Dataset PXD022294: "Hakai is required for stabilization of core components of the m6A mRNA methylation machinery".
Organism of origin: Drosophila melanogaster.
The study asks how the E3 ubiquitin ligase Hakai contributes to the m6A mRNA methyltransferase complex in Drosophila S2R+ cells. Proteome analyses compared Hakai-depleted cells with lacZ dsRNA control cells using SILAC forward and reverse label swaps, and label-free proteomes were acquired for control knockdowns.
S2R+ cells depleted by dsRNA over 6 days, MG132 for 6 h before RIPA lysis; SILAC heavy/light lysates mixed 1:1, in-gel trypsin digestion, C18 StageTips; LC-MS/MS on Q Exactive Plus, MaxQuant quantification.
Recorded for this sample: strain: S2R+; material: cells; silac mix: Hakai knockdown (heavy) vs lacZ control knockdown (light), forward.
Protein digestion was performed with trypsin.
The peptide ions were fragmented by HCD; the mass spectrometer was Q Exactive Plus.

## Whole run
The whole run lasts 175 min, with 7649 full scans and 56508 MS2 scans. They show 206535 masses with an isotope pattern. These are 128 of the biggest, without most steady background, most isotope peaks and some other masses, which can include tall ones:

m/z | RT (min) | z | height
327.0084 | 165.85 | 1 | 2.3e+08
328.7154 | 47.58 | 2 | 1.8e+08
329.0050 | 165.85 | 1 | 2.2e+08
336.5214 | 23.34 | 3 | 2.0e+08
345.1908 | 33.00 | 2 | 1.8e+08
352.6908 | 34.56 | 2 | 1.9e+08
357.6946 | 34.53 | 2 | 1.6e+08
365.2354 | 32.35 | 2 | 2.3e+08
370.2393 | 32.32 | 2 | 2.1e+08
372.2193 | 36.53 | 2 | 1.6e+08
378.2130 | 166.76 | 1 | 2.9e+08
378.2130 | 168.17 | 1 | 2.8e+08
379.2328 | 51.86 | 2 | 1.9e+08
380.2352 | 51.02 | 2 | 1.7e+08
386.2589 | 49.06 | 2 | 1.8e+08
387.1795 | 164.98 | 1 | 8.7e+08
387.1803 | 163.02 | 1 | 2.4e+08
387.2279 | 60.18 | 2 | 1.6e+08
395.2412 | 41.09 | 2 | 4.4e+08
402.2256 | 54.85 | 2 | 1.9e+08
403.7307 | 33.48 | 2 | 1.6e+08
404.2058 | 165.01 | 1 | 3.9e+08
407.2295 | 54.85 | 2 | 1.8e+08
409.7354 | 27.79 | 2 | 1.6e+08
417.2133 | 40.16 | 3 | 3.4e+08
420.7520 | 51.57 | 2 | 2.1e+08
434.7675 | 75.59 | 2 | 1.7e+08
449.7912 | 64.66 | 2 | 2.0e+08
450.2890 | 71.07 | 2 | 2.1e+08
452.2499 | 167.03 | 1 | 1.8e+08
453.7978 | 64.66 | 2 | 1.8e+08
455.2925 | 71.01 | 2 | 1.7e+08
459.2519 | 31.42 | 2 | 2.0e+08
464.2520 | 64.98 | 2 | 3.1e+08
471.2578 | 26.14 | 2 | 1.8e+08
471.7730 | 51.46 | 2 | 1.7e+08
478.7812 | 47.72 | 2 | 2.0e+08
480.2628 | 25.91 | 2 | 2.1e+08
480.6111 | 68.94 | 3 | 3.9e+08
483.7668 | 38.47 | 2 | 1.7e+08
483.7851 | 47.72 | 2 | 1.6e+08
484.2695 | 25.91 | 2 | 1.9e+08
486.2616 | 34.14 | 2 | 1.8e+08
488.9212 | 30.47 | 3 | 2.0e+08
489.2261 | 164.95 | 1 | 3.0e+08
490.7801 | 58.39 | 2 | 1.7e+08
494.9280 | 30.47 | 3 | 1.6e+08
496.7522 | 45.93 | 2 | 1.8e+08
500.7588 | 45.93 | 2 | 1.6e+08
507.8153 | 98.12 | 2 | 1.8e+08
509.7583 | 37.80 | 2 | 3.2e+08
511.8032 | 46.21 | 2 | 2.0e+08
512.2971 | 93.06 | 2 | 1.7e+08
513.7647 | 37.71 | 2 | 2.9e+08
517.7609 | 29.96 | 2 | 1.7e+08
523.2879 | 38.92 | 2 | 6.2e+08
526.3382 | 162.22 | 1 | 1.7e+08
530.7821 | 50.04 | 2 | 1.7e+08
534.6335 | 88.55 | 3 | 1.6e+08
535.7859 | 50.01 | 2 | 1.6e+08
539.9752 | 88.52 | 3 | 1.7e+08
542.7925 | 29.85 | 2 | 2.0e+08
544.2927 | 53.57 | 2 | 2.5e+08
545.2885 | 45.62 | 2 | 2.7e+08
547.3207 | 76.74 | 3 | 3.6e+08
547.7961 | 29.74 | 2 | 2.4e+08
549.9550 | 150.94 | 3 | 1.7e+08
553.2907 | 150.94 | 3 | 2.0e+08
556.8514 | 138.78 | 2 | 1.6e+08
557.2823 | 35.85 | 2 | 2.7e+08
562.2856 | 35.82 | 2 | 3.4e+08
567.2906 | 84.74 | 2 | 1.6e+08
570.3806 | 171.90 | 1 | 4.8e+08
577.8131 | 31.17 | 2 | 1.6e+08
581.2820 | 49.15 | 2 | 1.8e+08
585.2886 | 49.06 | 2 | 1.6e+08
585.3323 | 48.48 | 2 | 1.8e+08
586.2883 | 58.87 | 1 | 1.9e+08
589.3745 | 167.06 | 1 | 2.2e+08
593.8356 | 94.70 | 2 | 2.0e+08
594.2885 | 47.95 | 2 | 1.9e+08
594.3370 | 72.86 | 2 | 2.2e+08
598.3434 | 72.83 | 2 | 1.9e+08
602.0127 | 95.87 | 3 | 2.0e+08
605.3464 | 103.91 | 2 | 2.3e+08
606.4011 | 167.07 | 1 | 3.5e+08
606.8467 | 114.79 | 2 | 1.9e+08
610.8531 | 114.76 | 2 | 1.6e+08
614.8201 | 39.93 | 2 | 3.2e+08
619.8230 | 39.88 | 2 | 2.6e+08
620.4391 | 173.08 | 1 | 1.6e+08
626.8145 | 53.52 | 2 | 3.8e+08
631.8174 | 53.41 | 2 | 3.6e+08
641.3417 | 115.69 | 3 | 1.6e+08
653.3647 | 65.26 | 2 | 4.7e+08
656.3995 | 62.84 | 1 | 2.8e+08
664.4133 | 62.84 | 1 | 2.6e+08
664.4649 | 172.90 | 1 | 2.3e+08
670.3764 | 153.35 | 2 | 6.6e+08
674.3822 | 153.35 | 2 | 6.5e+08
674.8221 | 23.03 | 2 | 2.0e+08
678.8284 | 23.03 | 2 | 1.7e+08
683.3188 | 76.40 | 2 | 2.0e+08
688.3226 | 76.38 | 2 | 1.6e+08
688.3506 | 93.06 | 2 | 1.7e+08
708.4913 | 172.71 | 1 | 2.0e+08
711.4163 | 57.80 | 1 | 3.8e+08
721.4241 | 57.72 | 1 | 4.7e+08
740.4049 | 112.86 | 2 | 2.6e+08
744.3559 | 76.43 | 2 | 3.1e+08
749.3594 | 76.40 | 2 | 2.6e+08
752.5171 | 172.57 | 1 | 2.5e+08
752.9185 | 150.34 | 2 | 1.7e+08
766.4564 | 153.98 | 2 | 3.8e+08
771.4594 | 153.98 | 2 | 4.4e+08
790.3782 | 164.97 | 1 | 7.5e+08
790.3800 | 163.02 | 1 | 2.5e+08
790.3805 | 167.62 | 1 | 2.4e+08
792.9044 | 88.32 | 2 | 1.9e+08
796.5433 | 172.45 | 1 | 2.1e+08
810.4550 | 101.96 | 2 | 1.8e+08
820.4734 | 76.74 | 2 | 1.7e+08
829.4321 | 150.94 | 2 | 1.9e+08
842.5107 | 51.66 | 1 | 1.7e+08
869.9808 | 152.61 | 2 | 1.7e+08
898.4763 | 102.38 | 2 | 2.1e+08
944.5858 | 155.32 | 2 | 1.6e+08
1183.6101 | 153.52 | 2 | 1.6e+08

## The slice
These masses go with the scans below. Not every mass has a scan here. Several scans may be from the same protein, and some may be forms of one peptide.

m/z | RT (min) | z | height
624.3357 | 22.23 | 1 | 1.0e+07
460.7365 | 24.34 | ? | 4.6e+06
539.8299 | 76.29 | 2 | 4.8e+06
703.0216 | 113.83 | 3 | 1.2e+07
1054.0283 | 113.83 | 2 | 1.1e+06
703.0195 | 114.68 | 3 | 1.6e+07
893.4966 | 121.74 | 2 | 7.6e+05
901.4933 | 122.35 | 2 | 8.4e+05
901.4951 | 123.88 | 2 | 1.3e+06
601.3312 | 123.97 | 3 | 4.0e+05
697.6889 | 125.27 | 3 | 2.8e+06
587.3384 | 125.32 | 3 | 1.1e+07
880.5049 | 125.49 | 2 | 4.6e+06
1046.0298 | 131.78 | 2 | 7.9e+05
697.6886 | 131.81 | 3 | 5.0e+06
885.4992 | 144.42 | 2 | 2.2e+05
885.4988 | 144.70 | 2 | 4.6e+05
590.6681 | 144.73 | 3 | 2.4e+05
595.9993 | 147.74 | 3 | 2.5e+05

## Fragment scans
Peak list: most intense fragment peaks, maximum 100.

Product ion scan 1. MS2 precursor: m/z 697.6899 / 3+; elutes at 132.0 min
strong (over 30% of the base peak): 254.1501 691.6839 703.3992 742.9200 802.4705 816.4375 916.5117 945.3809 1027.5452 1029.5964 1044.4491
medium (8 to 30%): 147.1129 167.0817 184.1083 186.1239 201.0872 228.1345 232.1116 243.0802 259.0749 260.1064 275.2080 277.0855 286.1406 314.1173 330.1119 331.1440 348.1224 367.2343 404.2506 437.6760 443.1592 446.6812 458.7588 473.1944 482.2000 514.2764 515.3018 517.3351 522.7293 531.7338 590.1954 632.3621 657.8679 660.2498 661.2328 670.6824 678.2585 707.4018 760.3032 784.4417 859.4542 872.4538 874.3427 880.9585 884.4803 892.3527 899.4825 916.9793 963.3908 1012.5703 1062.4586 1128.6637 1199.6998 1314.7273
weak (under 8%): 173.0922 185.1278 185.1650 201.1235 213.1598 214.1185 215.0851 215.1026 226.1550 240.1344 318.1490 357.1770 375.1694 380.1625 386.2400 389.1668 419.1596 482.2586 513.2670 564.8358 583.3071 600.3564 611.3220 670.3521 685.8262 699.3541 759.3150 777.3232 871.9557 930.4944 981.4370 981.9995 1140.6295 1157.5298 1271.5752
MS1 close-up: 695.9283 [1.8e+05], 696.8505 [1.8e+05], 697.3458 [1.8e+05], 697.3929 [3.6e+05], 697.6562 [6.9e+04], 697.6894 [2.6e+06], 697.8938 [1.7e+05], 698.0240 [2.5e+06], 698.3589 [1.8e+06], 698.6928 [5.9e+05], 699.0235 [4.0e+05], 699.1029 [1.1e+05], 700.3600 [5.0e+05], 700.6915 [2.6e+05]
Assigned peaks: 916.5117 (y8), 703.3992 (y6), 1029.5964 (y9), 691.6839 (p-H2O 3+), 816.4375 (y15 2+), 945.3809 (b9-H2O), 742.9200 (y14 2+), 802.4705 (y7), 1044.4491 (b10-H2O), 657.8679 (y12 2+), 1314.7273 (y12), 275.2080 (y2), 201.0872 (int. AE), 515.3018 (y9 2+), 963.3908 (b9), 632.3621 (y5), 707.4018 (y13 2+), 517.3351 (y4), 1128.6637 (y10), 286.1406 (int. AVD), 228.1345 (int. LN), 232.1116 (a2), 874.3427 (b8-H2O), 314.1173 (b3-NH3), 899.4825 (y8-NH3), 348.1224 (int. AEM(ox)), 260.1064 (b2), 458.7588 (y8 2+), 1012.5703 (y9-NH3), 892.3527 (b8), 590.1954 (b5-NH3), 1062.4586 (b10), 443.1592 (b4-NH3), 678.2585 (b6), 1199.6998 (y11), 880.9585 (y16 2+), 330.1119 (int. AEM(ox)-H2O), 147.1129 (y1), 661.2328 (b6-NH3), 660.2498 (b6-H2O), 404.2506 (y3), 872.4538 (y16-NH3 2+), 277.0855 (int. EM(ox)), 784.4417 (y15-CH4SO 2+), 186.1239 (int. NV-CO), 259.0749 (int. EM(ox)-H2O), 760.3032 (b7-NH3), 243.0802 (b2-NH3), 331.1440 (b3), 185.1650 (int. VL-CO), 871.9557 (y16-H2O 2+), 419.1596 (int. AEM(ox)A), 357.1770 (int. AVDA), 600.3564 (y11 2+), 214.1185 (int. NV), 564.8358 (y10 2+), 981.9995 (y18 2+), 1157.5298 (b11-H2O), 759.3150 (b7-H2O), 213.1598 (int. VL), 777.3232 (b7), 386.2400 (y3-H2O), 1271.5752 (b12-H2O), 173.0922 (int. AE-CO), 215.1026 (int. VD), 611.3220 (y17 3+), 318.1490 (int. M(ox)AV)
First choice: QMAEM(ox)AVDAVLNVADIEKK
ID confidence: 0.99
Not ruled out: n/a
Protein: T-complex protein 1 subunit epsilon (CCT5, Q7KKI0)

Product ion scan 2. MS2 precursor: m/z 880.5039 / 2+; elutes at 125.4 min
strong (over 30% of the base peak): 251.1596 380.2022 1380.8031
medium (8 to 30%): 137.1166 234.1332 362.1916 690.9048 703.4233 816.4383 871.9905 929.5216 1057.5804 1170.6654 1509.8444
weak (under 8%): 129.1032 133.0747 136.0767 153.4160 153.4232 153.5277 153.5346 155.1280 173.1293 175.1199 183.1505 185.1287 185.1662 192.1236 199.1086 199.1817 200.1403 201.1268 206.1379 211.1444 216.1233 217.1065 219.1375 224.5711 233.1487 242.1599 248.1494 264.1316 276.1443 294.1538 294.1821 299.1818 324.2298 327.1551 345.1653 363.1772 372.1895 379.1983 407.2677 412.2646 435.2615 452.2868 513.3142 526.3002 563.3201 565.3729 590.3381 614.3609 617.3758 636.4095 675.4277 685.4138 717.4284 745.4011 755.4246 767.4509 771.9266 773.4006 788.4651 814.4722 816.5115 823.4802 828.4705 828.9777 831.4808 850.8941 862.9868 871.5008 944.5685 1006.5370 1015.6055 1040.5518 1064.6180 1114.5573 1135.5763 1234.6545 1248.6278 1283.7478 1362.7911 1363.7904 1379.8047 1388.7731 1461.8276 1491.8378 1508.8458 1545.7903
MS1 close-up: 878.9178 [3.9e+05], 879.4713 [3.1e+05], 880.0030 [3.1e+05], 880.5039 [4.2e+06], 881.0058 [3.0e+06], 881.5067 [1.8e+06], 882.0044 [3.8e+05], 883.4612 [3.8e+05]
Assigned peaks: 1380.8031 (y13), 380.2022 (b3), 251.1596 (b2), 362.1916 (b3-H2O), 1057.5804 (y10), 1509.8444 (y14), 137.1166 (y1-H2O), 690.9048 (y13 2+), 816.4383 (y8), 871.9905 (p-NH3 2+), 234.1332 (b2-NH3), 929.5216 (y9), 1170.6654 (y11), 703.4233 (b6), 363.1772 (b3-NH3), 299.1818 (y3), 745.4011 (y7), 614.3609 (y6), 823.4802 (y15 2+), 590.3381 (b5), 211.1444 (int. PL), 944.5685 (b8), 871.5008 (p-H2O 2+), 755.4246 (y14 2+), 412.2646 (y4), 233.1487 (b2-H2O), 1283.7478 (y12), 831.4808 (b7), 1040.5518 (y10-NH3), 452.2868 (int. PLIQ), 513.3142 (y5), 242.1599 (y2), 565.3729 (int. PLIQI), 1491.8378 (y14-H2O), 1015.6055 (b9), 155.1280 (y1), 1363.7904 (y13-H2O isotope), 1362.7911 (y13-H2O), 685.4138 (b6-H2O), 185.1287 (int. IA), 183.1505 (int. PL-CO), 814.4722 (y15-H2O 2+), 1461.8276 (b13), 675.4277 (a6), 324.2298 (int. PLI), 636.4095 (int. PLIQIA)
First choice: NK(+8)EPLIQIAMTTLGSK(+8)
ID confidence: 0.99
Not ruled out: n/a
Protein: T-complex protein 1 subunit epsilon (CCT5, Q7KKI0)

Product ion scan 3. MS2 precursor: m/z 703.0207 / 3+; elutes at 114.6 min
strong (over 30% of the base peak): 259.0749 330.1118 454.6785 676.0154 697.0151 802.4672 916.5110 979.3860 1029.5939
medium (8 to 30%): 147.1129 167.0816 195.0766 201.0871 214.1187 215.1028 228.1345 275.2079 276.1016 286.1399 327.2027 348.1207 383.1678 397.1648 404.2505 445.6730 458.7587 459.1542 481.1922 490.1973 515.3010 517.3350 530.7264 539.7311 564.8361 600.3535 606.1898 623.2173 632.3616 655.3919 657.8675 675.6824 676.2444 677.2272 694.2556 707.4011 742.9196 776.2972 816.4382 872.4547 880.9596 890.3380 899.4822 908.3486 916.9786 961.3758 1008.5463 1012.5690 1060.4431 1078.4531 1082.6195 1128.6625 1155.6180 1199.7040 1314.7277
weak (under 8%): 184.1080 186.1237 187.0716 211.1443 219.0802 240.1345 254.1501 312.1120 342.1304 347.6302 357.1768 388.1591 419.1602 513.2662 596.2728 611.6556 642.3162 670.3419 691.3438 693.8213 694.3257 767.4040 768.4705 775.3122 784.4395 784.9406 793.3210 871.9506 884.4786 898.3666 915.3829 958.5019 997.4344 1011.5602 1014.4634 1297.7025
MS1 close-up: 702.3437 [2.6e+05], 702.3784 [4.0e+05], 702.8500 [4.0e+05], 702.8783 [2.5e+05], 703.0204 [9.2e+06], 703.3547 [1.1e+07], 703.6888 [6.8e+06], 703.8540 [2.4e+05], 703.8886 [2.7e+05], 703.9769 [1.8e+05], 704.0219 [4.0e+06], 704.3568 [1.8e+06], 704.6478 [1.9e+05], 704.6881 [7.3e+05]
Compared with scan 1, this peptide measures about 15.99 Da heavier. Shared peaks include that scan's y11, y11 2+, y12, y12 2+, y13 2+, y14 2+, y15 2+ and y16 2+. Moved by the same mass: that scan's b2 to 276.1016, b6 to 694.2556, b7 to 793.3210, b8 to 908.3486, b9 to 979.3860.
Assigned peaks: 916.5110 (y8), 1029.5939 (y9), 697.0151 (p-H2O 3+), 259.0749 (b2-NH3), 802.4672 (y7), 979.3860 (b9), 330.1118 (b3-NH3), 742.9196 (y14 2+), 515.3010 (y9 2+), 694.2556 (b6), 1314.7277 (y12), 816.4382 (y15 2+), 961.3758 (b9-H2O), 275.2079 (y2), 517.3350 (y4), 899.4822 (y8-NH3), 1128.6625 (y10), 632.3616 (y5), 1012.5690 (y9-NH3), 657.8675 (y12 2+), 606.1898 (b5-NH3), 908.3486 (b8), 286.1399 (int. AVD), 214.1187 (int. NV), 676.2444 (b6-H2O), 707.4011 (y13 2+), 228.1345 (int. LN), 677.2272 (b6-NH3), 1078.4531 (b10), 1060.4431 (b10-H2O), 459.1542 (b4-NH3), 776.2972 (b7-NH3), 201.0871 (int. AE), 276.1016 (b2), 880.9596 (y16 2+), 404.2505 (y3), 890.3380 (b8-H2O), 1199.7040 (y11), 458.7587 (y8 2+), 623.2173 (b5), 348.1207 (int. M(ox)AE), 147.1129 (y1), 215.1028 (int. VD), 564.8361 (y10 2+), 872.4547 (y16-H2O 2+ isotope), 600.3535 (y11 2+), 327.2027 (int. VLN), 784.9406 (y15-CH4SO 2+ isotope), 186.1237 (int. NV-CO), 871.9506 (y16-H2O 2+), 784.4395 (y15-CH4SO 2+), 357.1768 (int. AVDA), 915.3829 (b9-CH4SO), 793.3210 (b7), 775.3122 (b7-H2O), 419.1602 (int. AEM(ox)A), 187.0716 (int. DA), 219.0802 (int. M(ox)A), 1014.4634 (b10-CH4SO), 1297.7025 (y12-NH3)
First choice: QM(ox)AEM(ox)AVDAVLNVADIEKK
ID confidence: 0.99
Not ruled out: n/a
Protein: T-complex protein 1 subunit epsilon (CCT5, Q7KKI0)

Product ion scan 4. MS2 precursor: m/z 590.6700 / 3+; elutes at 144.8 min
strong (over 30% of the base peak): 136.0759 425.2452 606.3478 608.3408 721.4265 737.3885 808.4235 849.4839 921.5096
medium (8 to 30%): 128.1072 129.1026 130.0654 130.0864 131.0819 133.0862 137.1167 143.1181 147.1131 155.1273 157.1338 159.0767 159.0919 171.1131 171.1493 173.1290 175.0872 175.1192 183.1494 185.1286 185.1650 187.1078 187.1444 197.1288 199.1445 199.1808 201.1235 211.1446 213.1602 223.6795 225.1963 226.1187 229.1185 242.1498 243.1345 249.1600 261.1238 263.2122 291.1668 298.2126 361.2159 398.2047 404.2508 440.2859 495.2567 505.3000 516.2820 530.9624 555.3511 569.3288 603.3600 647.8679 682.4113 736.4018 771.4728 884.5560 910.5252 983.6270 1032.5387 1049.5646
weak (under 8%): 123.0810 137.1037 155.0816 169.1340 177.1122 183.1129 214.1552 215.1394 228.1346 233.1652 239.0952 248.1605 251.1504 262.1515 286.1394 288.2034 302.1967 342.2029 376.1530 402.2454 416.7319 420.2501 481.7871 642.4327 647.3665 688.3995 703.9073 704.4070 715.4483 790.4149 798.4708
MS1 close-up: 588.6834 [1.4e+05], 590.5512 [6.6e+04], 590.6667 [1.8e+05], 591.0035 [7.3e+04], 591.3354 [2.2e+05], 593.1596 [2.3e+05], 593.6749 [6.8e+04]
Assigned peaks: 808.4235 (y8), 737.3885 (y7), 608.3408 (b5), 921.5096 (y9), 849.4839 (b7), 425.2452 (b7 2+), 721.4265 (b6), 606.3478 (y6), 129.1026 (y1-H2O), 291.1668 (y3), 505.3000 (y5), 185.1286 (int. IA), 147.1131 (y1), 183.1494 (int. PL-CO), 242.1498 (int. IQ), 398.2047 (b3), 516.2820 (y10-H2O 2+), 1049.5646 (y10), 143.1181 (int. LG-CO), 1032.5387 (y10-NH3), 361.2159 (b6 2+), 171.1131 (int. LG), 157.1338 (int. IA-CO), 211.1446 (int. PL), 197.1288 (int. TL-H2O), 404.2508 (y4), 187.1444 (int. TL-CO), 130.0864 (y1-NH3), 495.2567 (b4), 215.1394 (int. TL), 214.1552 (int. IQ-CO), 790.4149 (y8-H2O), 481.7871 (b8 2+), 251.1504 (b2-H2O), 416.7319 (b7-NH3 2+)
First choice: (+26)-NKEPLIQIAMTTLGSK
ID confidence: 0.60
Not ruled out: n/a
Protein: T-complex protein 1 subunit epsilon (CCT5, Q7KKI0), if the peptide is right

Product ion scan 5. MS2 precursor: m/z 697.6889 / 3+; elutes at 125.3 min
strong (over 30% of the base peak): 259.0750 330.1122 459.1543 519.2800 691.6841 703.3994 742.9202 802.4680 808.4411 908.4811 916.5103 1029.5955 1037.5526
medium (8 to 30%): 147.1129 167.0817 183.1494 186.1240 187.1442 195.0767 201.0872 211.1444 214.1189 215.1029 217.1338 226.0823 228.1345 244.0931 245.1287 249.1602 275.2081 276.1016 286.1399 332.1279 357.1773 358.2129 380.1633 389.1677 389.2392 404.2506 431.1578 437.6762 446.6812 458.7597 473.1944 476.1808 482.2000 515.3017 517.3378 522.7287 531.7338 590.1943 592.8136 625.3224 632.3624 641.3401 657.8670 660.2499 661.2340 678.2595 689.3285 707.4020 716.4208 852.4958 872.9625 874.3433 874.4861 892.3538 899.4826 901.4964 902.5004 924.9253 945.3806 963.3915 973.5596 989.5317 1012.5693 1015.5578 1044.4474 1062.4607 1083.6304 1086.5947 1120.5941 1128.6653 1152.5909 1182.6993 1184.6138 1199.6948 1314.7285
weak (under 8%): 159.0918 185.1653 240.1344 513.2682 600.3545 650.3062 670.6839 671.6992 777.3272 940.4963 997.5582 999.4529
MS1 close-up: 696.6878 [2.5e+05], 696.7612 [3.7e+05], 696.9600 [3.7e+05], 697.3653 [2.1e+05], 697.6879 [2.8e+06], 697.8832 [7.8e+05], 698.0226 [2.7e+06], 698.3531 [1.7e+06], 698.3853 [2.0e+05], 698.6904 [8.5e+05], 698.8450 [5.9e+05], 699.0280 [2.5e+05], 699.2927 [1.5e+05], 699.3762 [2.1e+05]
The same precursor as scan 1, but 7 min earlier. A modification may sit on another residue here, which would move the fragments between the two sites. Shared peaks include scan 1's y9 2+, y10, y11, y11 2+, y12, y12 2+, y13 2+ and y14 2+.
Assigned peaks: 916.5103 (y8), 1029.5955 (y9), 703.3994 (y6), 259.0750 (b2-NH3), 808.4411 (y15 2+), 330.1122 (b3-NH3), 459.1543 (b4-NH3), 742.9202 (y14 2+), 691.6841 (p-H2O 3+), 802.4680 (y7), 908.4811 (y17 2+), 963.3915 (b9), 678.2595 (b6), 945.3806 (b9-H2O), 286.1399 (int. AVD), 515.3017 (y9 2+), 892.3538 (b8), 186.1240 (int. NV-CO), 1128.6653 (y10), 201.0872 (int. AE), 275.2081 (y2), 1314.7285 (y12), 899.4826 (y8-NH3), 707.4020 (y13 2+), 872.9625 (y16 2+), 657.8670 (y12 2+), 632.3624 (y5), 214.1189 (int. NV), 215.1029 (int. VD), 1044.4474 (b10-H2O), 517.3378 (y4), 660.2499 (b6-H2O), 147.1129 (y1), 228.1345 (int. LN), 1012.5693 (y9-NH3), 332.1279 (int. AEM), 874.3433 (b8-H2O), 1199.6948 (y11), 590.1943 (b5-NH3), 1062.4607 (b10), 404.2506 (y3), 276.1016 (b2), 458.7597 (y8 2+), 661.2340 (b6-NH3), 357.1773 (int. AVDA), 476.1808 (b4), 600.3545 (y11 2+), 777.3272 (b7)
First choice: QM(ox)AEMAVDAVLNVADIEKK
ID confidence: 0.99
Not ruled out: n/a
Protein: T-complex protein 1 subunit epsilon (CCT5, Q7KKI0)

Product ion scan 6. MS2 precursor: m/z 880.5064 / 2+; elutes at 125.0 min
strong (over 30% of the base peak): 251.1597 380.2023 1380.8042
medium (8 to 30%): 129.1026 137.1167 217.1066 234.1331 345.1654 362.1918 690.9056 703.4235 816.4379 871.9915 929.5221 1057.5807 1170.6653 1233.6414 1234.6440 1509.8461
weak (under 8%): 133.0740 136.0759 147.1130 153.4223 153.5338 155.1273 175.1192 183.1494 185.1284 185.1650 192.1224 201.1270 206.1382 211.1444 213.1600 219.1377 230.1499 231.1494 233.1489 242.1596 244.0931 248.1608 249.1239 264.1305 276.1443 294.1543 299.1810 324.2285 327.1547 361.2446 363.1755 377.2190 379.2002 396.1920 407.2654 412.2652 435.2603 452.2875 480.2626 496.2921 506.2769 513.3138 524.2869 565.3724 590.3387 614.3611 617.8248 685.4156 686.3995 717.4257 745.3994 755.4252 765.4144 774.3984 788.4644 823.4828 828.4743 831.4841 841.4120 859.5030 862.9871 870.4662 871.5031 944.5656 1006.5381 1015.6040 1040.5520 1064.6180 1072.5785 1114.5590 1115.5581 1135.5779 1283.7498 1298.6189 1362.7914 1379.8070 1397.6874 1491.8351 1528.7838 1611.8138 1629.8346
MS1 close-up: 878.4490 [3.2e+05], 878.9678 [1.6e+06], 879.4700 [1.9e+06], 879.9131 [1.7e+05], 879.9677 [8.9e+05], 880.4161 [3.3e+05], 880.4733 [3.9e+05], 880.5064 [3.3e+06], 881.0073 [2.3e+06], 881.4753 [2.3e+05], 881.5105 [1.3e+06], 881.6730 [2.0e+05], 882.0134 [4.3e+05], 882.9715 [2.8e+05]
Same precursor as scan 2 and at about the same time. Shared peaks include that scan's y10, y11, y12, y13, y13 2+, y14, y14 2+ and y15 2+.
Assigned peaks: 1380.8042 (y13), 380.2023 (b3), 251.1597 (b2), 362.1918 (b3-H2O), 1057.5807 (y10), 1509.8461 (y14), 816.4379 (y8), 234.1331 (b2-NH3), 137.1167 (y1-H2O), 871.9915 (p-NH3 2+), 929.5221 (y9), 690.9056 (y13 2+), 1170.6653 (y11), 703.4235 (b6), 299.1810 (y3), 363.1755 (b3-NH3), 745.3994 (y7), 614.3611 (y6), 871.5031 (p-H2O 2+), 590.3387 (b5), 944.5656 (b8), 1283.7498 (y12), 823.4828 (y15 2+), 233.1489 (b2-H2O), 831.4841 (b7), 565.3724 (int. PLIQI), 513.3138 (y5), 183.1494 (int. PL-CO), 211.1444 (int. PL), 1040.5520 (y10-NH3), 755.4252 (y14 2+), 452.2875 (int. PLIQ), 155.1273 (y1), 1491.8351 (y14-H2O), 412.2652 (y4), 1362.7914 (y13-H2O), 324.2285 (int. PLI), 185.1284 (int. IA), 1015.6040 (b9), 686.3995 (b6-NH3), 242.1596 (y2), 685.4156 (b6-H2O)
First choice: NK(+8)EPLIQIAMTTLGSK(+8)
ID confidence: 0.99
Not ruled out: n/a
Protein: T-complex protein 1 subunit epsilon (CCT5, Q7KKI0)

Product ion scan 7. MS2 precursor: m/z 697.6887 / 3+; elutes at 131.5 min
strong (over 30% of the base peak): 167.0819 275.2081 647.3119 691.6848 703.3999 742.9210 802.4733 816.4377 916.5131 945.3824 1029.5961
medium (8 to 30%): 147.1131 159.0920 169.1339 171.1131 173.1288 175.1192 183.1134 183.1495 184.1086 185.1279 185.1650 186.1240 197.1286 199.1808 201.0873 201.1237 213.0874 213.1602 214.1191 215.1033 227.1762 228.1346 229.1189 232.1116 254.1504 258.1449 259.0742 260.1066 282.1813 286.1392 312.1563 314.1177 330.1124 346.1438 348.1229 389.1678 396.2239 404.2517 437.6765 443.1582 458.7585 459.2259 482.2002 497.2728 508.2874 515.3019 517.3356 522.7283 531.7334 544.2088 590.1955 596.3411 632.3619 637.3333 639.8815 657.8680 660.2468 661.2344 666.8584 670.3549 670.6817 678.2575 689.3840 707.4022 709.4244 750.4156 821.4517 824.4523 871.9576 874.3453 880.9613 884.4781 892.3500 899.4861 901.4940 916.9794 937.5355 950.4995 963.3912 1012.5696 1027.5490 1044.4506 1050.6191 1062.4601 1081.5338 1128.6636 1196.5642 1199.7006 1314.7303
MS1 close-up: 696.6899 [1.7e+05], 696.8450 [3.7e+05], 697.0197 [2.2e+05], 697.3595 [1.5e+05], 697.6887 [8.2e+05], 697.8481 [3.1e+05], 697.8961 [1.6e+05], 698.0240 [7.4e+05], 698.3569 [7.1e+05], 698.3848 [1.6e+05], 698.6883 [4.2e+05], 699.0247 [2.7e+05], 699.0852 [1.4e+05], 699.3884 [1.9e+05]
The same precursor as scan 5, but 6 min later. A modification may sit on another residue here, which would move the fragments between the two sites. Recurring here: that scan's y9, y9 2+, y10, y11, y12, y12 2+, y13 2+ and y14 2+.
Assigned peaks: 916.5131 (y8), 1029.5961 (y9), 703.3999 (y6), 945.3824 (b9-H2O), 691.6848 (p-H2O 3+), 742.9210 (y14 2+), 816.4377 (y15 2+), 802.4733 (y7), 275.2081 (y2), 201.1237 (int. DI-CO), 515.3019 (y9 2+), 201.0873 (int. AE), 1044.4506 (b10-H2O), 963.3912 (b9), 707.4022 (y13 2+), 286.1392 (int. AVD), 1314.7303 (y12), 632.3619 (y5), 657.8680 (y12 2+), 517.3356 (y4), 228.1346 (int. LN), 147.1131 (y1), 880.9613 (y16 2+), 185.1650 (int. VL-CO), 874.3453 (b8-H2O), 232.1116 (a2), 186.1240 (int. NV-CO), 214.1191 (int. NV), 348.1229 (int. AEM(ox)), 899.4861 (y8-NH3), 314.1177 (b3-NH3), 590.1955 (b5-NH3), 1128.6636 (y10), 330.1124 (int. AEM(ox)-H2O), 892.3500 (b8), 213.1602 (int. VL), 229.1189 (int. DI), 260.1066 (b2), 1062.4601 (b10), 660.2468 (b6-H2O), 1012.5696 (y9-NH3), 661.2344 (b6-NH3), 1199.7006 (y11), 258.1449 (int. EK), 404.2517 (y3), 871.9576 (y16-H2O 2+), 215.1033 (int. VD), 443.1582 (b4-NH3), 458.7585 (y8 2+), 678.2575 (b6), 171.1131 (int. AV)
First choice: QMAEM(ox)AVDAVLNVADIEKK
ID confidence: 0.99
Not ruled out: n/a
Protein: T-complex protein 1 subunit epsilon (CCT5, Q7KKI0)
Looks chimeric with: VPDMEAIESFVR, charge 2, m/z 696.85; its peaks: 175.1192 (y1), 197.1286 (b2), 312.1563 (b3), 508.2874 (y4), 637.3333 (y5), 750.4156 (y6), 821.4517 (y7), 950.4995 (y8), 1081.5338 (y9), 1196.5642 (y10)

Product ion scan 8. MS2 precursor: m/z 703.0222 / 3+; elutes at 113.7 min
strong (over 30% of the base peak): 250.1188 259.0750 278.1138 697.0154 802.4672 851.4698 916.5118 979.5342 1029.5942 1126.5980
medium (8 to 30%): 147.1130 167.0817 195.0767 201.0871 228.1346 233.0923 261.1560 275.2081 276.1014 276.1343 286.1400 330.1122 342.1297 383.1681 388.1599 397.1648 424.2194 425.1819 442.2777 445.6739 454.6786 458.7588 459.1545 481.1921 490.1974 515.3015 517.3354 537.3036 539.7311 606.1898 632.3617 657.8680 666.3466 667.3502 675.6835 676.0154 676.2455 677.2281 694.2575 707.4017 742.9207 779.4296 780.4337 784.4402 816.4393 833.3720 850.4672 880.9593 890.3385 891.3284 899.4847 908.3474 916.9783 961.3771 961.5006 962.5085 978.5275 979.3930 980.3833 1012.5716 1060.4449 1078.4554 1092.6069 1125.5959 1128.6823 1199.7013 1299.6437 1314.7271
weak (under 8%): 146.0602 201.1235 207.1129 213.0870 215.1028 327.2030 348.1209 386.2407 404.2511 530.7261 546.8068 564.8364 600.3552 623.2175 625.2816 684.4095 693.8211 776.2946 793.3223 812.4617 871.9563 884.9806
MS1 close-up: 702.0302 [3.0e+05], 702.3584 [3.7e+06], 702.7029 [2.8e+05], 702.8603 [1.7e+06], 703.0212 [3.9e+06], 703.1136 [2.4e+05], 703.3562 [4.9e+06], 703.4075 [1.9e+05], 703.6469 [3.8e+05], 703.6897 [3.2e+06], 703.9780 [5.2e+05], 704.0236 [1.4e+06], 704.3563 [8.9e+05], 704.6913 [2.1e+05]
Same precursor as scan 3. The peaks in common include that scan's y11, y11 2+, y12, y12 2+, y13 2+, y14 2+, y15 2+ and y16 2+.
Assigned peaks: 916.5118 (y8), 1029.5942 (y9), 697.0154 (p-H2O 3+), 802.4672 (y7), 259.0750 (b2-NH3), 979.3930 (b9), 330.1122 (b3-NH3), 742.9207 (y14 2+), 275.2081 (y2), 515.3015 (y9 2+), 816.4393 (y15 2+), 1314.7271 (y12), 961.3771 (b9-H2O), 694.2575 (b6), 632.3617 (y5), 517.3354 (y4), 908.3474 (b8), 1060.4449 (b10-H2O), 707.4017 (y13 2+), 606.1898 (b5-NH3), 228.1346 (int. LN), 657.8680 (y12 2+), 899.4847 (y8-NH3), 677.2281 (b6-NH3), 286.1400 (int. AVD), 1078.4554 (b10), 147.1130 (y1), 880.9593 (y16 2+), 459.1545 (b4-NH3), 676.2455 (b6-H2O), 1012.5716 (y9-NH3), 201.0871 (int. AE), 784.4402 (y15-CH4SO 2+), 276.1014 (b2), 458.7588 (y8 2+), 1199.7013 (y11), 890.3385 (b8-H2O), 891.3284 (b8-NH3), 793.3223 (b7), 564.8364 (y10 2+), 623.2175 (b5), 404.2511 (y3), 348.1209 (int. M(ox)AE), 776.2946 (b7-NH3), 215.1028 (int. VD), 600.3552 (y11 2+), 871.9563 (y16-H2O 2+), 386.2407 (y3-H2O), 327.2030 (int. VLN)
First choice: QM(ox)AEM(ox)AVDAVLNVADIEKK
ID confidence: 0.99
Not ruled out: n/a
Protein: T-complex protein 1 subunit epsilon (CCT5, Q7KKI0)

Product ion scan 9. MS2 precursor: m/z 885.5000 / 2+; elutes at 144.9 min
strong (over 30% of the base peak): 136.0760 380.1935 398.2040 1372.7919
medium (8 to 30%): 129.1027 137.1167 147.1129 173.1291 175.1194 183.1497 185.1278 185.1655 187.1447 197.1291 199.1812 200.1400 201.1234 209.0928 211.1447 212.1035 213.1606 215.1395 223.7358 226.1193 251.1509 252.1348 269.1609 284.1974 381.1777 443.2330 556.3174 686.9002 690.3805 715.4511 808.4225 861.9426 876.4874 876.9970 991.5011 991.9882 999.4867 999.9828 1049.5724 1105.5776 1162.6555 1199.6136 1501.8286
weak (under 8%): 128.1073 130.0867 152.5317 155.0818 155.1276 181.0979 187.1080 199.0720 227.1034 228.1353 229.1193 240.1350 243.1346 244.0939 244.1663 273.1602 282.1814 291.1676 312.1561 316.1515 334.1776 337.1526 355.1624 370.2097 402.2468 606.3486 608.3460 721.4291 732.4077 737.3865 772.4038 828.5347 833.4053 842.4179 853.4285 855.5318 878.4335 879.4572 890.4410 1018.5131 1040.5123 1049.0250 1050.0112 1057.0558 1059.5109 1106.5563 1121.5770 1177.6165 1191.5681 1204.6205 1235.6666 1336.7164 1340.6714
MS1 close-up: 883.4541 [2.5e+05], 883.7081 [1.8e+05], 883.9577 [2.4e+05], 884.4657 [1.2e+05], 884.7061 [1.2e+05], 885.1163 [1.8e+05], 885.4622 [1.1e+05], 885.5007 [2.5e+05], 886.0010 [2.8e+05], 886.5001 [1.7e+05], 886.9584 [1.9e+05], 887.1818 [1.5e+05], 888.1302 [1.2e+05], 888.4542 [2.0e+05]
Assigned peaks: 1372.7919 (y13), 398.2040 (b3), 380.1935 (b3-H2O), 269.1609 (b2), 129.1027 (y1-H2O), 1501.8286 (y14), 252.1348 (b2-NH3), 1049.5724 (y10), 147.1129 (y1), 808.4225 (y8), 876.9970 (p-NH3 2+), 381.1777 (b3-NH3), 686.9002 (y13 2+), 876.4874 (p-H2O 2+), 1162.6555 (y11), 251.1509 (b2-H2O), 130.0867 (y1-NH3), 721.4291 (b6), 608.3460 (b5), 291.1676 (y3), 737.3865 (y7), 606.3486 (y6), 370.2097 (a3), 273.1602 (y3-H2O)
First choice: (+26)-NKEPLIQIAMTTLGSK
ID confidence: 0.85
Not ruled out: n/a
Protein: T-complex protein 1 subunit epsilon (CCT5, Q7KKI0)

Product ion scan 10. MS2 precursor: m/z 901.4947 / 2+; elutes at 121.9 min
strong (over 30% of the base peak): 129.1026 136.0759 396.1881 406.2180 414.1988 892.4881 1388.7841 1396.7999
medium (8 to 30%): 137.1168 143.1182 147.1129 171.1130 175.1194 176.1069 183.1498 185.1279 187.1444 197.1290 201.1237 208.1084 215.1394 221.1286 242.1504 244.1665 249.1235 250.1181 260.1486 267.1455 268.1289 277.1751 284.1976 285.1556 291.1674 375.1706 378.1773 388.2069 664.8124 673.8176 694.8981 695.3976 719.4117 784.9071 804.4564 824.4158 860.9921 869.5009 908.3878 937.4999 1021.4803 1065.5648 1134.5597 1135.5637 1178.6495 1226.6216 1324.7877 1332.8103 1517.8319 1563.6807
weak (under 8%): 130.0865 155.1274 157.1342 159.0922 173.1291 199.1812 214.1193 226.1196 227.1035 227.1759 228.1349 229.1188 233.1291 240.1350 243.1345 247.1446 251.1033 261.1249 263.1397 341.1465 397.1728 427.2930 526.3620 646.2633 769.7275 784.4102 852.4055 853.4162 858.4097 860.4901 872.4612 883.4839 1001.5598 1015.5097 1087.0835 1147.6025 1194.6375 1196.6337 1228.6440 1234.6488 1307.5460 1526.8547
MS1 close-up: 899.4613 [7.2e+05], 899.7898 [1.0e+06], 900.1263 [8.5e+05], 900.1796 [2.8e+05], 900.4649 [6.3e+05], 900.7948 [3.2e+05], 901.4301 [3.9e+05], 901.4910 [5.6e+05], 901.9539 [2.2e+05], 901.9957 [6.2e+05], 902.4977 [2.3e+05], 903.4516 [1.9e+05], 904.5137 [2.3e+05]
Assigned peaks: 1388.7841 (y13), 414.1988 (b3), 892.4881 (p-H2O 2+), 396.1881 (b3-H2O), 129.1026 (y1-H2O), 285.1556 (b2), 1065.5648 (y10), 1517.8319 (y14), 1324.7877 (y13-CH4SO), 147.1129 (y1), 695.3976 (y13 2+ isotope), 824.4158 (y8), 694.8981 (y13 2+), 267.1455 (b2-H2O), 291.1674 (y3), 268.1289 (b2-NH3), 937.4999 (y9), 1178.6495 (y11), 719.4117 (b6-H2O), 130.0865 (y1-NH3), 397.1728 (b3-NH3), 1001.5598 (y10-CH4SO), 1196.6337 (b10)
First choice: (ac)-NKEPLIQIAM(ox)TTLGSK
ID confidence: 0.90
Not ruled out: n/a
Protein: T-complex protein 1 subunit epsilon (CCT5, Q7KKI0)

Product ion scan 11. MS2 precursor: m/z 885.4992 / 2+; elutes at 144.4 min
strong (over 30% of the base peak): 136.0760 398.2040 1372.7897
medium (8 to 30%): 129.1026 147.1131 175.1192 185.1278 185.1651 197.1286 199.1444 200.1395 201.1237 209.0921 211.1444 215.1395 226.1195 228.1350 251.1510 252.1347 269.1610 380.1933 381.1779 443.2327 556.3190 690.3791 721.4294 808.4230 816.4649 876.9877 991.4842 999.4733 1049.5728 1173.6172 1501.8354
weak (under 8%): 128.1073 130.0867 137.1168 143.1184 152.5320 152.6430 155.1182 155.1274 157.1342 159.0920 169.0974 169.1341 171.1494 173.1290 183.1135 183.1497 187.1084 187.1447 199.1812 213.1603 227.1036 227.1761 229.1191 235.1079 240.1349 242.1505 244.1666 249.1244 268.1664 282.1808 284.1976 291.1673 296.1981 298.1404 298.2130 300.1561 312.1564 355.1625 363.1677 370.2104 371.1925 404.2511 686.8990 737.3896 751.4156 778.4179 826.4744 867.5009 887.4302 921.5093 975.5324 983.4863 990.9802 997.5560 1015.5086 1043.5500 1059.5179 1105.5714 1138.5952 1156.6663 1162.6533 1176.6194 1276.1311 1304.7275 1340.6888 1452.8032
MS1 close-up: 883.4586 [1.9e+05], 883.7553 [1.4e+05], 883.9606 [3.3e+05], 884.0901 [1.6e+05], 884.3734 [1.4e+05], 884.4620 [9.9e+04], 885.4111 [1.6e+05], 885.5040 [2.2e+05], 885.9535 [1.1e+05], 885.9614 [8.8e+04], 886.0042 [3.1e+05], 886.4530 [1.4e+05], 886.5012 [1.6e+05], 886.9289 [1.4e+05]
Same precursor as scan 9. Shared peaks include that scan's y3, y7, y8, y10, y11, y13, y13 2+ and y14.
Assigned peaks: 1372.7897 (y13), 398.2040 (b3), 380.1933 (b3-H2O), 269.1610 (b2), 252.1347 (b2-NH3), 1501.8354 (y14), 129.1026 (y1-H2O), 185.1278 (int. IA), 1049.5728 (y10), 808.4230 (y8), 876.9877 (p-NH3 2+), 721.4294 (b6), 215.1395 (int. TL), 211.1444 (int. PL), 381.1779 (b3-NH3), 209.0921 (int. EP-H2O), 197.1286 (int. TL-H2O), 147.1131 (y1), 251.1510 (b2-H2O), 686.8990 (y13 2+), 187.1447 (int. TL-CO), 199.1812 (int. LI-CO), 183.1497 (int. PL-CO), 921.5093 (y9), 1162.6533 (y11), 751.4156 (y14 2+), 242.1505 (int. IQ), 737.3896 (y7), 227.1761 (int. LI), 157.1342 (int. IA-CO), 370.2104 (a3), 227.1036 (int. EP), 404.2511 (y4), 291.1673 (y3), 130.0867 (y1-NH3)
First choice: (+26)-NKEPLIQIAMTTLGSK
ID confidence: 0.85
Not ruled out: n/a
Protein: T-complex protein 1 subunit epsilon (CCT5, Q7KKI0)

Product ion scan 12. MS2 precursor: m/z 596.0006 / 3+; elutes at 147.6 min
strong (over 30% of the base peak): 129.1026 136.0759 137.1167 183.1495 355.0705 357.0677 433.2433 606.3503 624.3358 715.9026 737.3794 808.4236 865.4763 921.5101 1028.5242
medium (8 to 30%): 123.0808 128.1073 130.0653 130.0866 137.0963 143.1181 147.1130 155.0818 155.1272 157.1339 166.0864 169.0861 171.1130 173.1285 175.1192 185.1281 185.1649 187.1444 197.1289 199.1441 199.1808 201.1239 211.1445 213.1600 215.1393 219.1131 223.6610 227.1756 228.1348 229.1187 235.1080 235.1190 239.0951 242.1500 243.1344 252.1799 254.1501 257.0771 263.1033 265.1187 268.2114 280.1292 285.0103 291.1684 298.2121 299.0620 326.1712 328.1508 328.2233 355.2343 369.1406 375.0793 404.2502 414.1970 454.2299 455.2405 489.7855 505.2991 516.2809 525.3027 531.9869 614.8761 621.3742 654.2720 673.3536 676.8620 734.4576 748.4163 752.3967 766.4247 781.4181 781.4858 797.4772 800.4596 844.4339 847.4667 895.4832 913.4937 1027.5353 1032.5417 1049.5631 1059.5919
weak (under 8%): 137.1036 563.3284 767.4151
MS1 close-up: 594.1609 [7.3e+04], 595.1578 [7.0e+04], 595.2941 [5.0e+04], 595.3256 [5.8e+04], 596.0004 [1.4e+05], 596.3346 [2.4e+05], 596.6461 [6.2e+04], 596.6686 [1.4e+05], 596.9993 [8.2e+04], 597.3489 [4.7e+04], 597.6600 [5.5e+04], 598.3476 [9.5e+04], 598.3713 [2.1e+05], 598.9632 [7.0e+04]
Compared with scan 10, the neutral mass is about 15.99 Da lighter. Recurring here: scan 10's b3, y1 and y3. Moved by the same mass: that scan's y8 to 808.4236, y9 to 921.5101, y10 to 1049.5631.
Assigned peaks: 808.4236 (y8), 624.3358 (b5), 921.5101 (y9), 737.3794 (y7), 606.3503 (y6), 129.1026 (y1-H2O), 433.2433 (b7 2+), 865.4763 (b7), 147.1130 (y1), 516.2809 (y10-H2O 2+), 847.4667 (b7-H2O), 1049.5631 (y10), 291.1684 (y3), 414.1970 (b3), 505.2991 (y5), 489.7855 (b8 2+), 1032.5417 (y10-NH3), 355.2343 (int. LIQ), 748.4163 (b13 2+), 404.2502 (y4), 130.0866 (y1-NH3), 525.3027 (b9 2+)
First choice: (ac)-NKEPLIQIAMTTLGSK
ID confidence: 0.85
Not ruled out: n/a
Protein: T-complex protein 1 subunit epsilon (CCT5, Q7KKI0)

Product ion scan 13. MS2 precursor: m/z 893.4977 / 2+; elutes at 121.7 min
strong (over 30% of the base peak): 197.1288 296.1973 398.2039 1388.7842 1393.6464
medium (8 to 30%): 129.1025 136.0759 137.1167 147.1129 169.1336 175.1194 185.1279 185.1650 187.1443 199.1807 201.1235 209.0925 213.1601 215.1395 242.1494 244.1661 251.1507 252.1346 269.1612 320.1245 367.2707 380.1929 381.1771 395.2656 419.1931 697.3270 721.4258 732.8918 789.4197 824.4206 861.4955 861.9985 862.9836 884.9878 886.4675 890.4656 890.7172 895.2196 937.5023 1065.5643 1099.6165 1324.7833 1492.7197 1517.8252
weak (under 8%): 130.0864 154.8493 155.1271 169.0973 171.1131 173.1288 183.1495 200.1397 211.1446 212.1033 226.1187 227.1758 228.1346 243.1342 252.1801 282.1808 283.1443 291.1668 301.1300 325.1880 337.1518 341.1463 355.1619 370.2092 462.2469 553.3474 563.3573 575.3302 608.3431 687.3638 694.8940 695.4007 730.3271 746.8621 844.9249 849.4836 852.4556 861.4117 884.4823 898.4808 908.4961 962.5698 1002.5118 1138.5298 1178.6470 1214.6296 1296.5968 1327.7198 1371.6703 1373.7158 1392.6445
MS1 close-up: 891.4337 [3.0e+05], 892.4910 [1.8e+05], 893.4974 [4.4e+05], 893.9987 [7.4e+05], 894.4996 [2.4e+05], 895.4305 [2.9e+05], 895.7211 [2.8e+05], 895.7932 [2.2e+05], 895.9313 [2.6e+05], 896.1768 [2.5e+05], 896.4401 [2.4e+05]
Compared with scan 9, this peptide measures about 16.00 Da heavier. Recurring here: scan 9's b2, b3, b5, b6, y1 and y3. Moved by the same mass, divided by the ion's charge: scan 9's y8 to 824.4206, y10 to 1065.5643, y11 to 1178.6470, y13 to 1388.7842, y13 2+ to 694.8940.
Assigned peaks: 398.2039 (b3), 1388.7842 (y13), 269.1612 (b2), 380.1929 (b3-H2O), 129.1025 (y1-H2O), 861.9985 (p-CH4SO 2+ isotope), 1324.7833 (y13-CH4SO), 861.4955 (p-CH4SO 2+), 1517.8252 (y14), 252.1346 (b2-NH3), 884.9878 (p-NH3 2+), 1065.5643 (y10), 721.4258 (b6), 147.1129 (y1), 937.5023 (y9), 381.1771 (b3-NH3), 824.4206 (y8), 251.1507 (b2-H2O), 1178.6470 (y11), 130.0864 (y1-NH3), 884.4823 (p-H2O 2+), 695.4007 (y13 2+ isotope), 608.3431 (b5), 291.1668 (y3), 849.4836 (b7), 694.8940 (y13 2+), 370.2092 (a3), 962.5698 (b8)
First choice: (+26)-NKEPLIQIAM(ox)TTLGSK
ID confidence: 0.85
Not ruled out: n/a
Protein: T-complex protein 1 subunit epsilon (CCT5, Q7KKI0)

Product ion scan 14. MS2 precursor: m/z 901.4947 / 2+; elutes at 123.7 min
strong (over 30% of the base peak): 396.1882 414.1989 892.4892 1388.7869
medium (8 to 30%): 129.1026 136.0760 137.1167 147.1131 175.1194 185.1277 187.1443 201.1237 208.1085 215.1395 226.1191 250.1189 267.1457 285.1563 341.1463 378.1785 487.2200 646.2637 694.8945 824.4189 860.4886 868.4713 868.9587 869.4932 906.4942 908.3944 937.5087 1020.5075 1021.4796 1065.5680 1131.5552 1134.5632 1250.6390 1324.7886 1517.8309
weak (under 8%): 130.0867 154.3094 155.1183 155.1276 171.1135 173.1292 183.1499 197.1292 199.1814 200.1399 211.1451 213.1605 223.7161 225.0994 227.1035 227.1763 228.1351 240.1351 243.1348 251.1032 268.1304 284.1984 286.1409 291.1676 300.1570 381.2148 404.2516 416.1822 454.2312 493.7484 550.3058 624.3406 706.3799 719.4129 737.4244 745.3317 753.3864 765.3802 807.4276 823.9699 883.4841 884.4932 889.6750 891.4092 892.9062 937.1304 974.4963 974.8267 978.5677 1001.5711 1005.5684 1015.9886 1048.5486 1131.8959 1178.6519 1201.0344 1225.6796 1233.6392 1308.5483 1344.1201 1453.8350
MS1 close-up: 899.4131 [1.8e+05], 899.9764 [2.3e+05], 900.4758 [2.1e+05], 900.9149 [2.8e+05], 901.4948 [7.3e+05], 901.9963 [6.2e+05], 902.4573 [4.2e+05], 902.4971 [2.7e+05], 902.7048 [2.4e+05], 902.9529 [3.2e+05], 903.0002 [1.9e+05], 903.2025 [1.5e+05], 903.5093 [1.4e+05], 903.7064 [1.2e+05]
The same precursor as scan 10, but 2 min later. Recurring here: that scan's y3, y8, y9, y10, y11, y13, y13 2+ and y14.
Assigned peaks: 1388.7869 (y13), 414.1989 (b3), 892.4892 (p-H2O 2+), 396.1882 (b3-H2O), 129.1026 (y1-H2O), 1324.7886 (y13-CH4SO), 1065.5680 (y10), 869.4932 (p-CH4SO 2+), 1517.8309 (y14), 694.8945 (y13 2+), 824.4189 (y8), 285.1563 (b2), 147.1131 (y1), 937.5087 (y9), 267.1457 (b2-H2O), 1178.6519 (y11), 719.4129 (b6-H2O), 737.4244 (b6), 291.1676 (y3), 624.3406 (b5), 404.2516 (y4), 130.0867 (y1-NH3), 268.1304 (b2-NH3), 1453.8350 (y14-CH4SO), 978.5677 (b8), 753.3864 (y7), 1048.5486 (y10-NH3), 1001.5711 (y10-CH4SO)
First choice: (ac)-NKEPLIQIAM(ox)TTLGSK
ID confidence: 0.90
Not ruled out: n/a
Protein: T-complex protein 1 subunit epsilon (CCT5, Q7KKI0)

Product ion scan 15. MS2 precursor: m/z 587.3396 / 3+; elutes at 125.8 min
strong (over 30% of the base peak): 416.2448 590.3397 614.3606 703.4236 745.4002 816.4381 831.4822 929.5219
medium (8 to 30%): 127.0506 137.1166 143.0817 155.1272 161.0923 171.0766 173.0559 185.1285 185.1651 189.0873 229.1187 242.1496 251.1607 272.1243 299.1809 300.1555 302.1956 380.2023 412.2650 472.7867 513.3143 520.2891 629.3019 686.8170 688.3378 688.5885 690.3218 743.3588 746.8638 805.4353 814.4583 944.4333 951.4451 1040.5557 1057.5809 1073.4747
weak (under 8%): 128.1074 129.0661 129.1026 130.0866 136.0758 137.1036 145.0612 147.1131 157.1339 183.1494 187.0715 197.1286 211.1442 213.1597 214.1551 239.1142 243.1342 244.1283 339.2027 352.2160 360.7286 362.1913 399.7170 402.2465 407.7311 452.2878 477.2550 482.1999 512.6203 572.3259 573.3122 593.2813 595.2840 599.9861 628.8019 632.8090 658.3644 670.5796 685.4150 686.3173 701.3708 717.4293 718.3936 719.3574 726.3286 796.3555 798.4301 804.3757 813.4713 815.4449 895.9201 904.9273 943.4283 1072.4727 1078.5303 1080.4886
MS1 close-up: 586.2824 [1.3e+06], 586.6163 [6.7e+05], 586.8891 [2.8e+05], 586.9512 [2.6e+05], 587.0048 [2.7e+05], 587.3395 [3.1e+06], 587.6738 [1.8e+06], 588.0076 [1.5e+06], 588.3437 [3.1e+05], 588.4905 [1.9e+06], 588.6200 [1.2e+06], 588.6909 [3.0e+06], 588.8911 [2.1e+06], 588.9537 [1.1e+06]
The same neutral mass as scan 6, in a different charge state. The peaks in common include that scan's y3, y4, y5, y6, y7, y8, y9 and y10.
Assigned peaks: 816.4381 (y8), 745.4002 (y7), 590.3397 (b5), 929.5219 (y9), 831.4822 (b7), 703.4236 (b6), 614.3606 (y6), 416.2448 (b7 2+), 520.2891 (y10-H2O 2+), 1057.5809 (y10), 299.1809 (y3), 242.1496 (int. IQ), 137.1166 (y1-H2O), 1040.5557 (y10-NH3), 513.3143 (y5), 412.2650 (y4), 380.2023 (b3), 155.1272 (y1), 185.1285 (int. IA), 814.4583 (b7-NH3), 251.1607 (b2), 127.0506 (int. GS-H2O), 472.7867 (b8 2+), 352.2160 (b6 2+), 685.4150 (b6-H2O), 798.4301 (y8-H2O), 211.1442 (int. PL), 145.0612 (int. GS), 214.1551 (int. IQ-CO), 157.1339 (int. IA-CO), 813.4713 (b7-H2O), 362.1913 (b3-H2O), 477.2550 (b4), 183.1494 (int. PL-CO), 407.7311 (b7-NH3 2+), 452.2878 (int. PLIQ), 399.7170 (y8-H2O 2+), 572.3259 (b5-H2O), 573.3122 (b5-NH3)
First choice: NK(+8)EPLIQIAMTTLGSK(+8)
ID confidence: 0.99
Not ruled out: n/a
Protein: T-complex protein 1 subunit epsilon (CCT5, Q7KKI0)

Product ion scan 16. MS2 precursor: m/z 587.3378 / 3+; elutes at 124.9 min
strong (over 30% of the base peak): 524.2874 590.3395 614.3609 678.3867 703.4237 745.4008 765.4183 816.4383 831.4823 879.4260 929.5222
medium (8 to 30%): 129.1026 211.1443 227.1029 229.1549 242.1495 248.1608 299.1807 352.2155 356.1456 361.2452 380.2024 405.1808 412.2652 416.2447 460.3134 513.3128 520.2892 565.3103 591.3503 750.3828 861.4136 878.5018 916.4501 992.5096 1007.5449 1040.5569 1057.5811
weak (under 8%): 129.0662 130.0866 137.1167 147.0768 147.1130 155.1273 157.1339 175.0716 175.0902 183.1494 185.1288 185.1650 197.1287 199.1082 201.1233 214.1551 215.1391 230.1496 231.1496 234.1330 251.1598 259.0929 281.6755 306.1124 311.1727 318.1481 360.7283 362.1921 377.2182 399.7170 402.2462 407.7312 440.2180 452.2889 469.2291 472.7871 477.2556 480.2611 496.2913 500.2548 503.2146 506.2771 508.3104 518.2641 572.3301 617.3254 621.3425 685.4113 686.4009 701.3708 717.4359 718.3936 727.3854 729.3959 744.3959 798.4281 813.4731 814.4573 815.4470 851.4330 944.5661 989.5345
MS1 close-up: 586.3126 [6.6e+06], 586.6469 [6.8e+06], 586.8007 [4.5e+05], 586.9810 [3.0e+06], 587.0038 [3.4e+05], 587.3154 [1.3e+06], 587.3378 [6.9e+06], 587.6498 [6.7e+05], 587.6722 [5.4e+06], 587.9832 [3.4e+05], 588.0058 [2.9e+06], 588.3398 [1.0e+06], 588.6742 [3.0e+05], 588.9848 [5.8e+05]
The same neutral mass as scan 2, at another charge and at about the same time. Recurring here: scan 2's y3, y4, y5, y6, y7, y8, y9 and y10.
Assigned peaks: 816.4383 (y8), 745.4008 (y7), 590.3395 (b5), 929.5222 (y9), 831.4823 (b7), 614.3609 (y6), 703.4237 (b6), 416.2447 (b7 2+), 520.2892 (y10-H2O 2+), 227.1029 (int. EP), 1057.5811 (y10), 299.1807 (y3), 513.3128 (y5), 1040.5569 (y10-NH3), 242.1495 (int. IQ), 405.1808 (int. AMTT), 380.2024 (b3), 565.3103 (b10-NH3 2+), 352.2155 (b6 2+), 412.2652 (y4), 211.1443 (int. PL), 472.7871 (b8 2+), 197.1287 (int. TL-H2O), 814.4573 (b7-NH3), 137.1167 (y1-H2O), 477.2556 (b4), 572.3301 (b5-H2O), 798.4281 (y8-H2O), 251.1598 (b2), 214.1551 (int. IQ-CO), 185.1288 (int. IA), 685.4113 (b6-H2O), 234.1330 (b2-NH3), 944.5661 (b8), 399.7170 (y8-H2O 2+), 727.3854 (y7-H2O), 215.1391 (int. TL), 183.1494 (int. PL-CO), 813.4731 (b7-H2O), 155.1273 (y1), 407.7312 (b7-NH3 2+), 362.1921 (b3-H2O), 199.1082 (int. EP-CO), 686.4009 (b6-NH3), 157.1339 (int. IA-CO), 452.2889 (int. PLIQ), 496.2913 (y5-NH3), 508.3104 (b9 2+)
First choice: NK(+8)EPLIQIAMTTLGSK(+8)
ID confidence: 0.99
Not ruled out: n/a
Protein: T-complex protein 1 subunit epsilon (CCT5, Q7KKI0)

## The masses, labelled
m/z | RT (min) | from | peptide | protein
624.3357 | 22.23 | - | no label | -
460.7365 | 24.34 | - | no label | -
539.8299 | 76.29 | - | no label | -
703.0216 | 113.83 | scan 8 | QM(ox)AEM(ox)AVDAVLNVADIEKK | CCT5
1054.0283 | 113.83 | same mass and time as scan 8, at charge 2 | QM(ox)AEM(ox)AVDAVLNVADIEKK | CCT5
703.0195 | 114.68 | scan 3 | QM(ox)AEM(ox)AVDAVLNVADIEKK | CCT5
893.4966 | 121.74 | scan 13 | (+26)-NKEPLIQIAM(ox)TTLGSK | CCT5
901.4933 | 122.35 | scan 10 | (ac)-NKEPLIQIAM(ox)TTLGSK | CCT5
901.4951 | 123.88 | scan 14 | (ac)-NKEPLIQIAM(ox)TTLGSK | CCT5
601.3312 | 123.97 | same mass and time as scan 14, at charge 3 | (ac)-NKEPLIQIAM(ox)TTLGSK | CCT5
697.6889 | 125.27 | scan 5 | QM(ox)AEMAVDAVLNVADIEKK | CCT5
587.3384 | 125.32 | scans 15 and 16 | NK(+8)EPLIQIAMTTLGSK(+8) | CCT5
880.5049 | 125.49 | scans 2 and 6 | NK(+8)EPLIQIAMTTLGSK(+8) | CCT5
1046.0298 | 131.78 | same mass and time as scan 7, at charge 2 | QMAEM(ox)AVDAVLNVADIEKK | CCT5
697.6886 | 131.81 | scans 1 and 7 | QMAEM(ox)AVDAVLNVADIEKK | CCT5
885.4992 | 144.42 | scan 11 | (+26)-NKEPLIQIAMTTLGSK | CCT5
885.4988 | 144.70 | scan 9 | (+26)-NKEPLIQIAMTTLGSK | CCT5
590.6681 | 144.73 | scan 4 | (+26)-NKEPLIQIAMTTLGSK (uncertain) | CCT5, if the peptide is right
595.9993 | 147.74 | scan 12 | (ac)-NKEPLIQIAMTTLGSK | CCT5

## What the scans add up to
- Scans 1, 2, 3, 5, 6, 7, 8, 9, 10, 11, 12, 13, 14, 15 and 16: 2 peptides of T-complex protein 1 subunit epsilon (CCT5, Q7KKI0). These scans cover residues 162-177 and 185-203 of its 542 residues. Scan 4 may belong here too.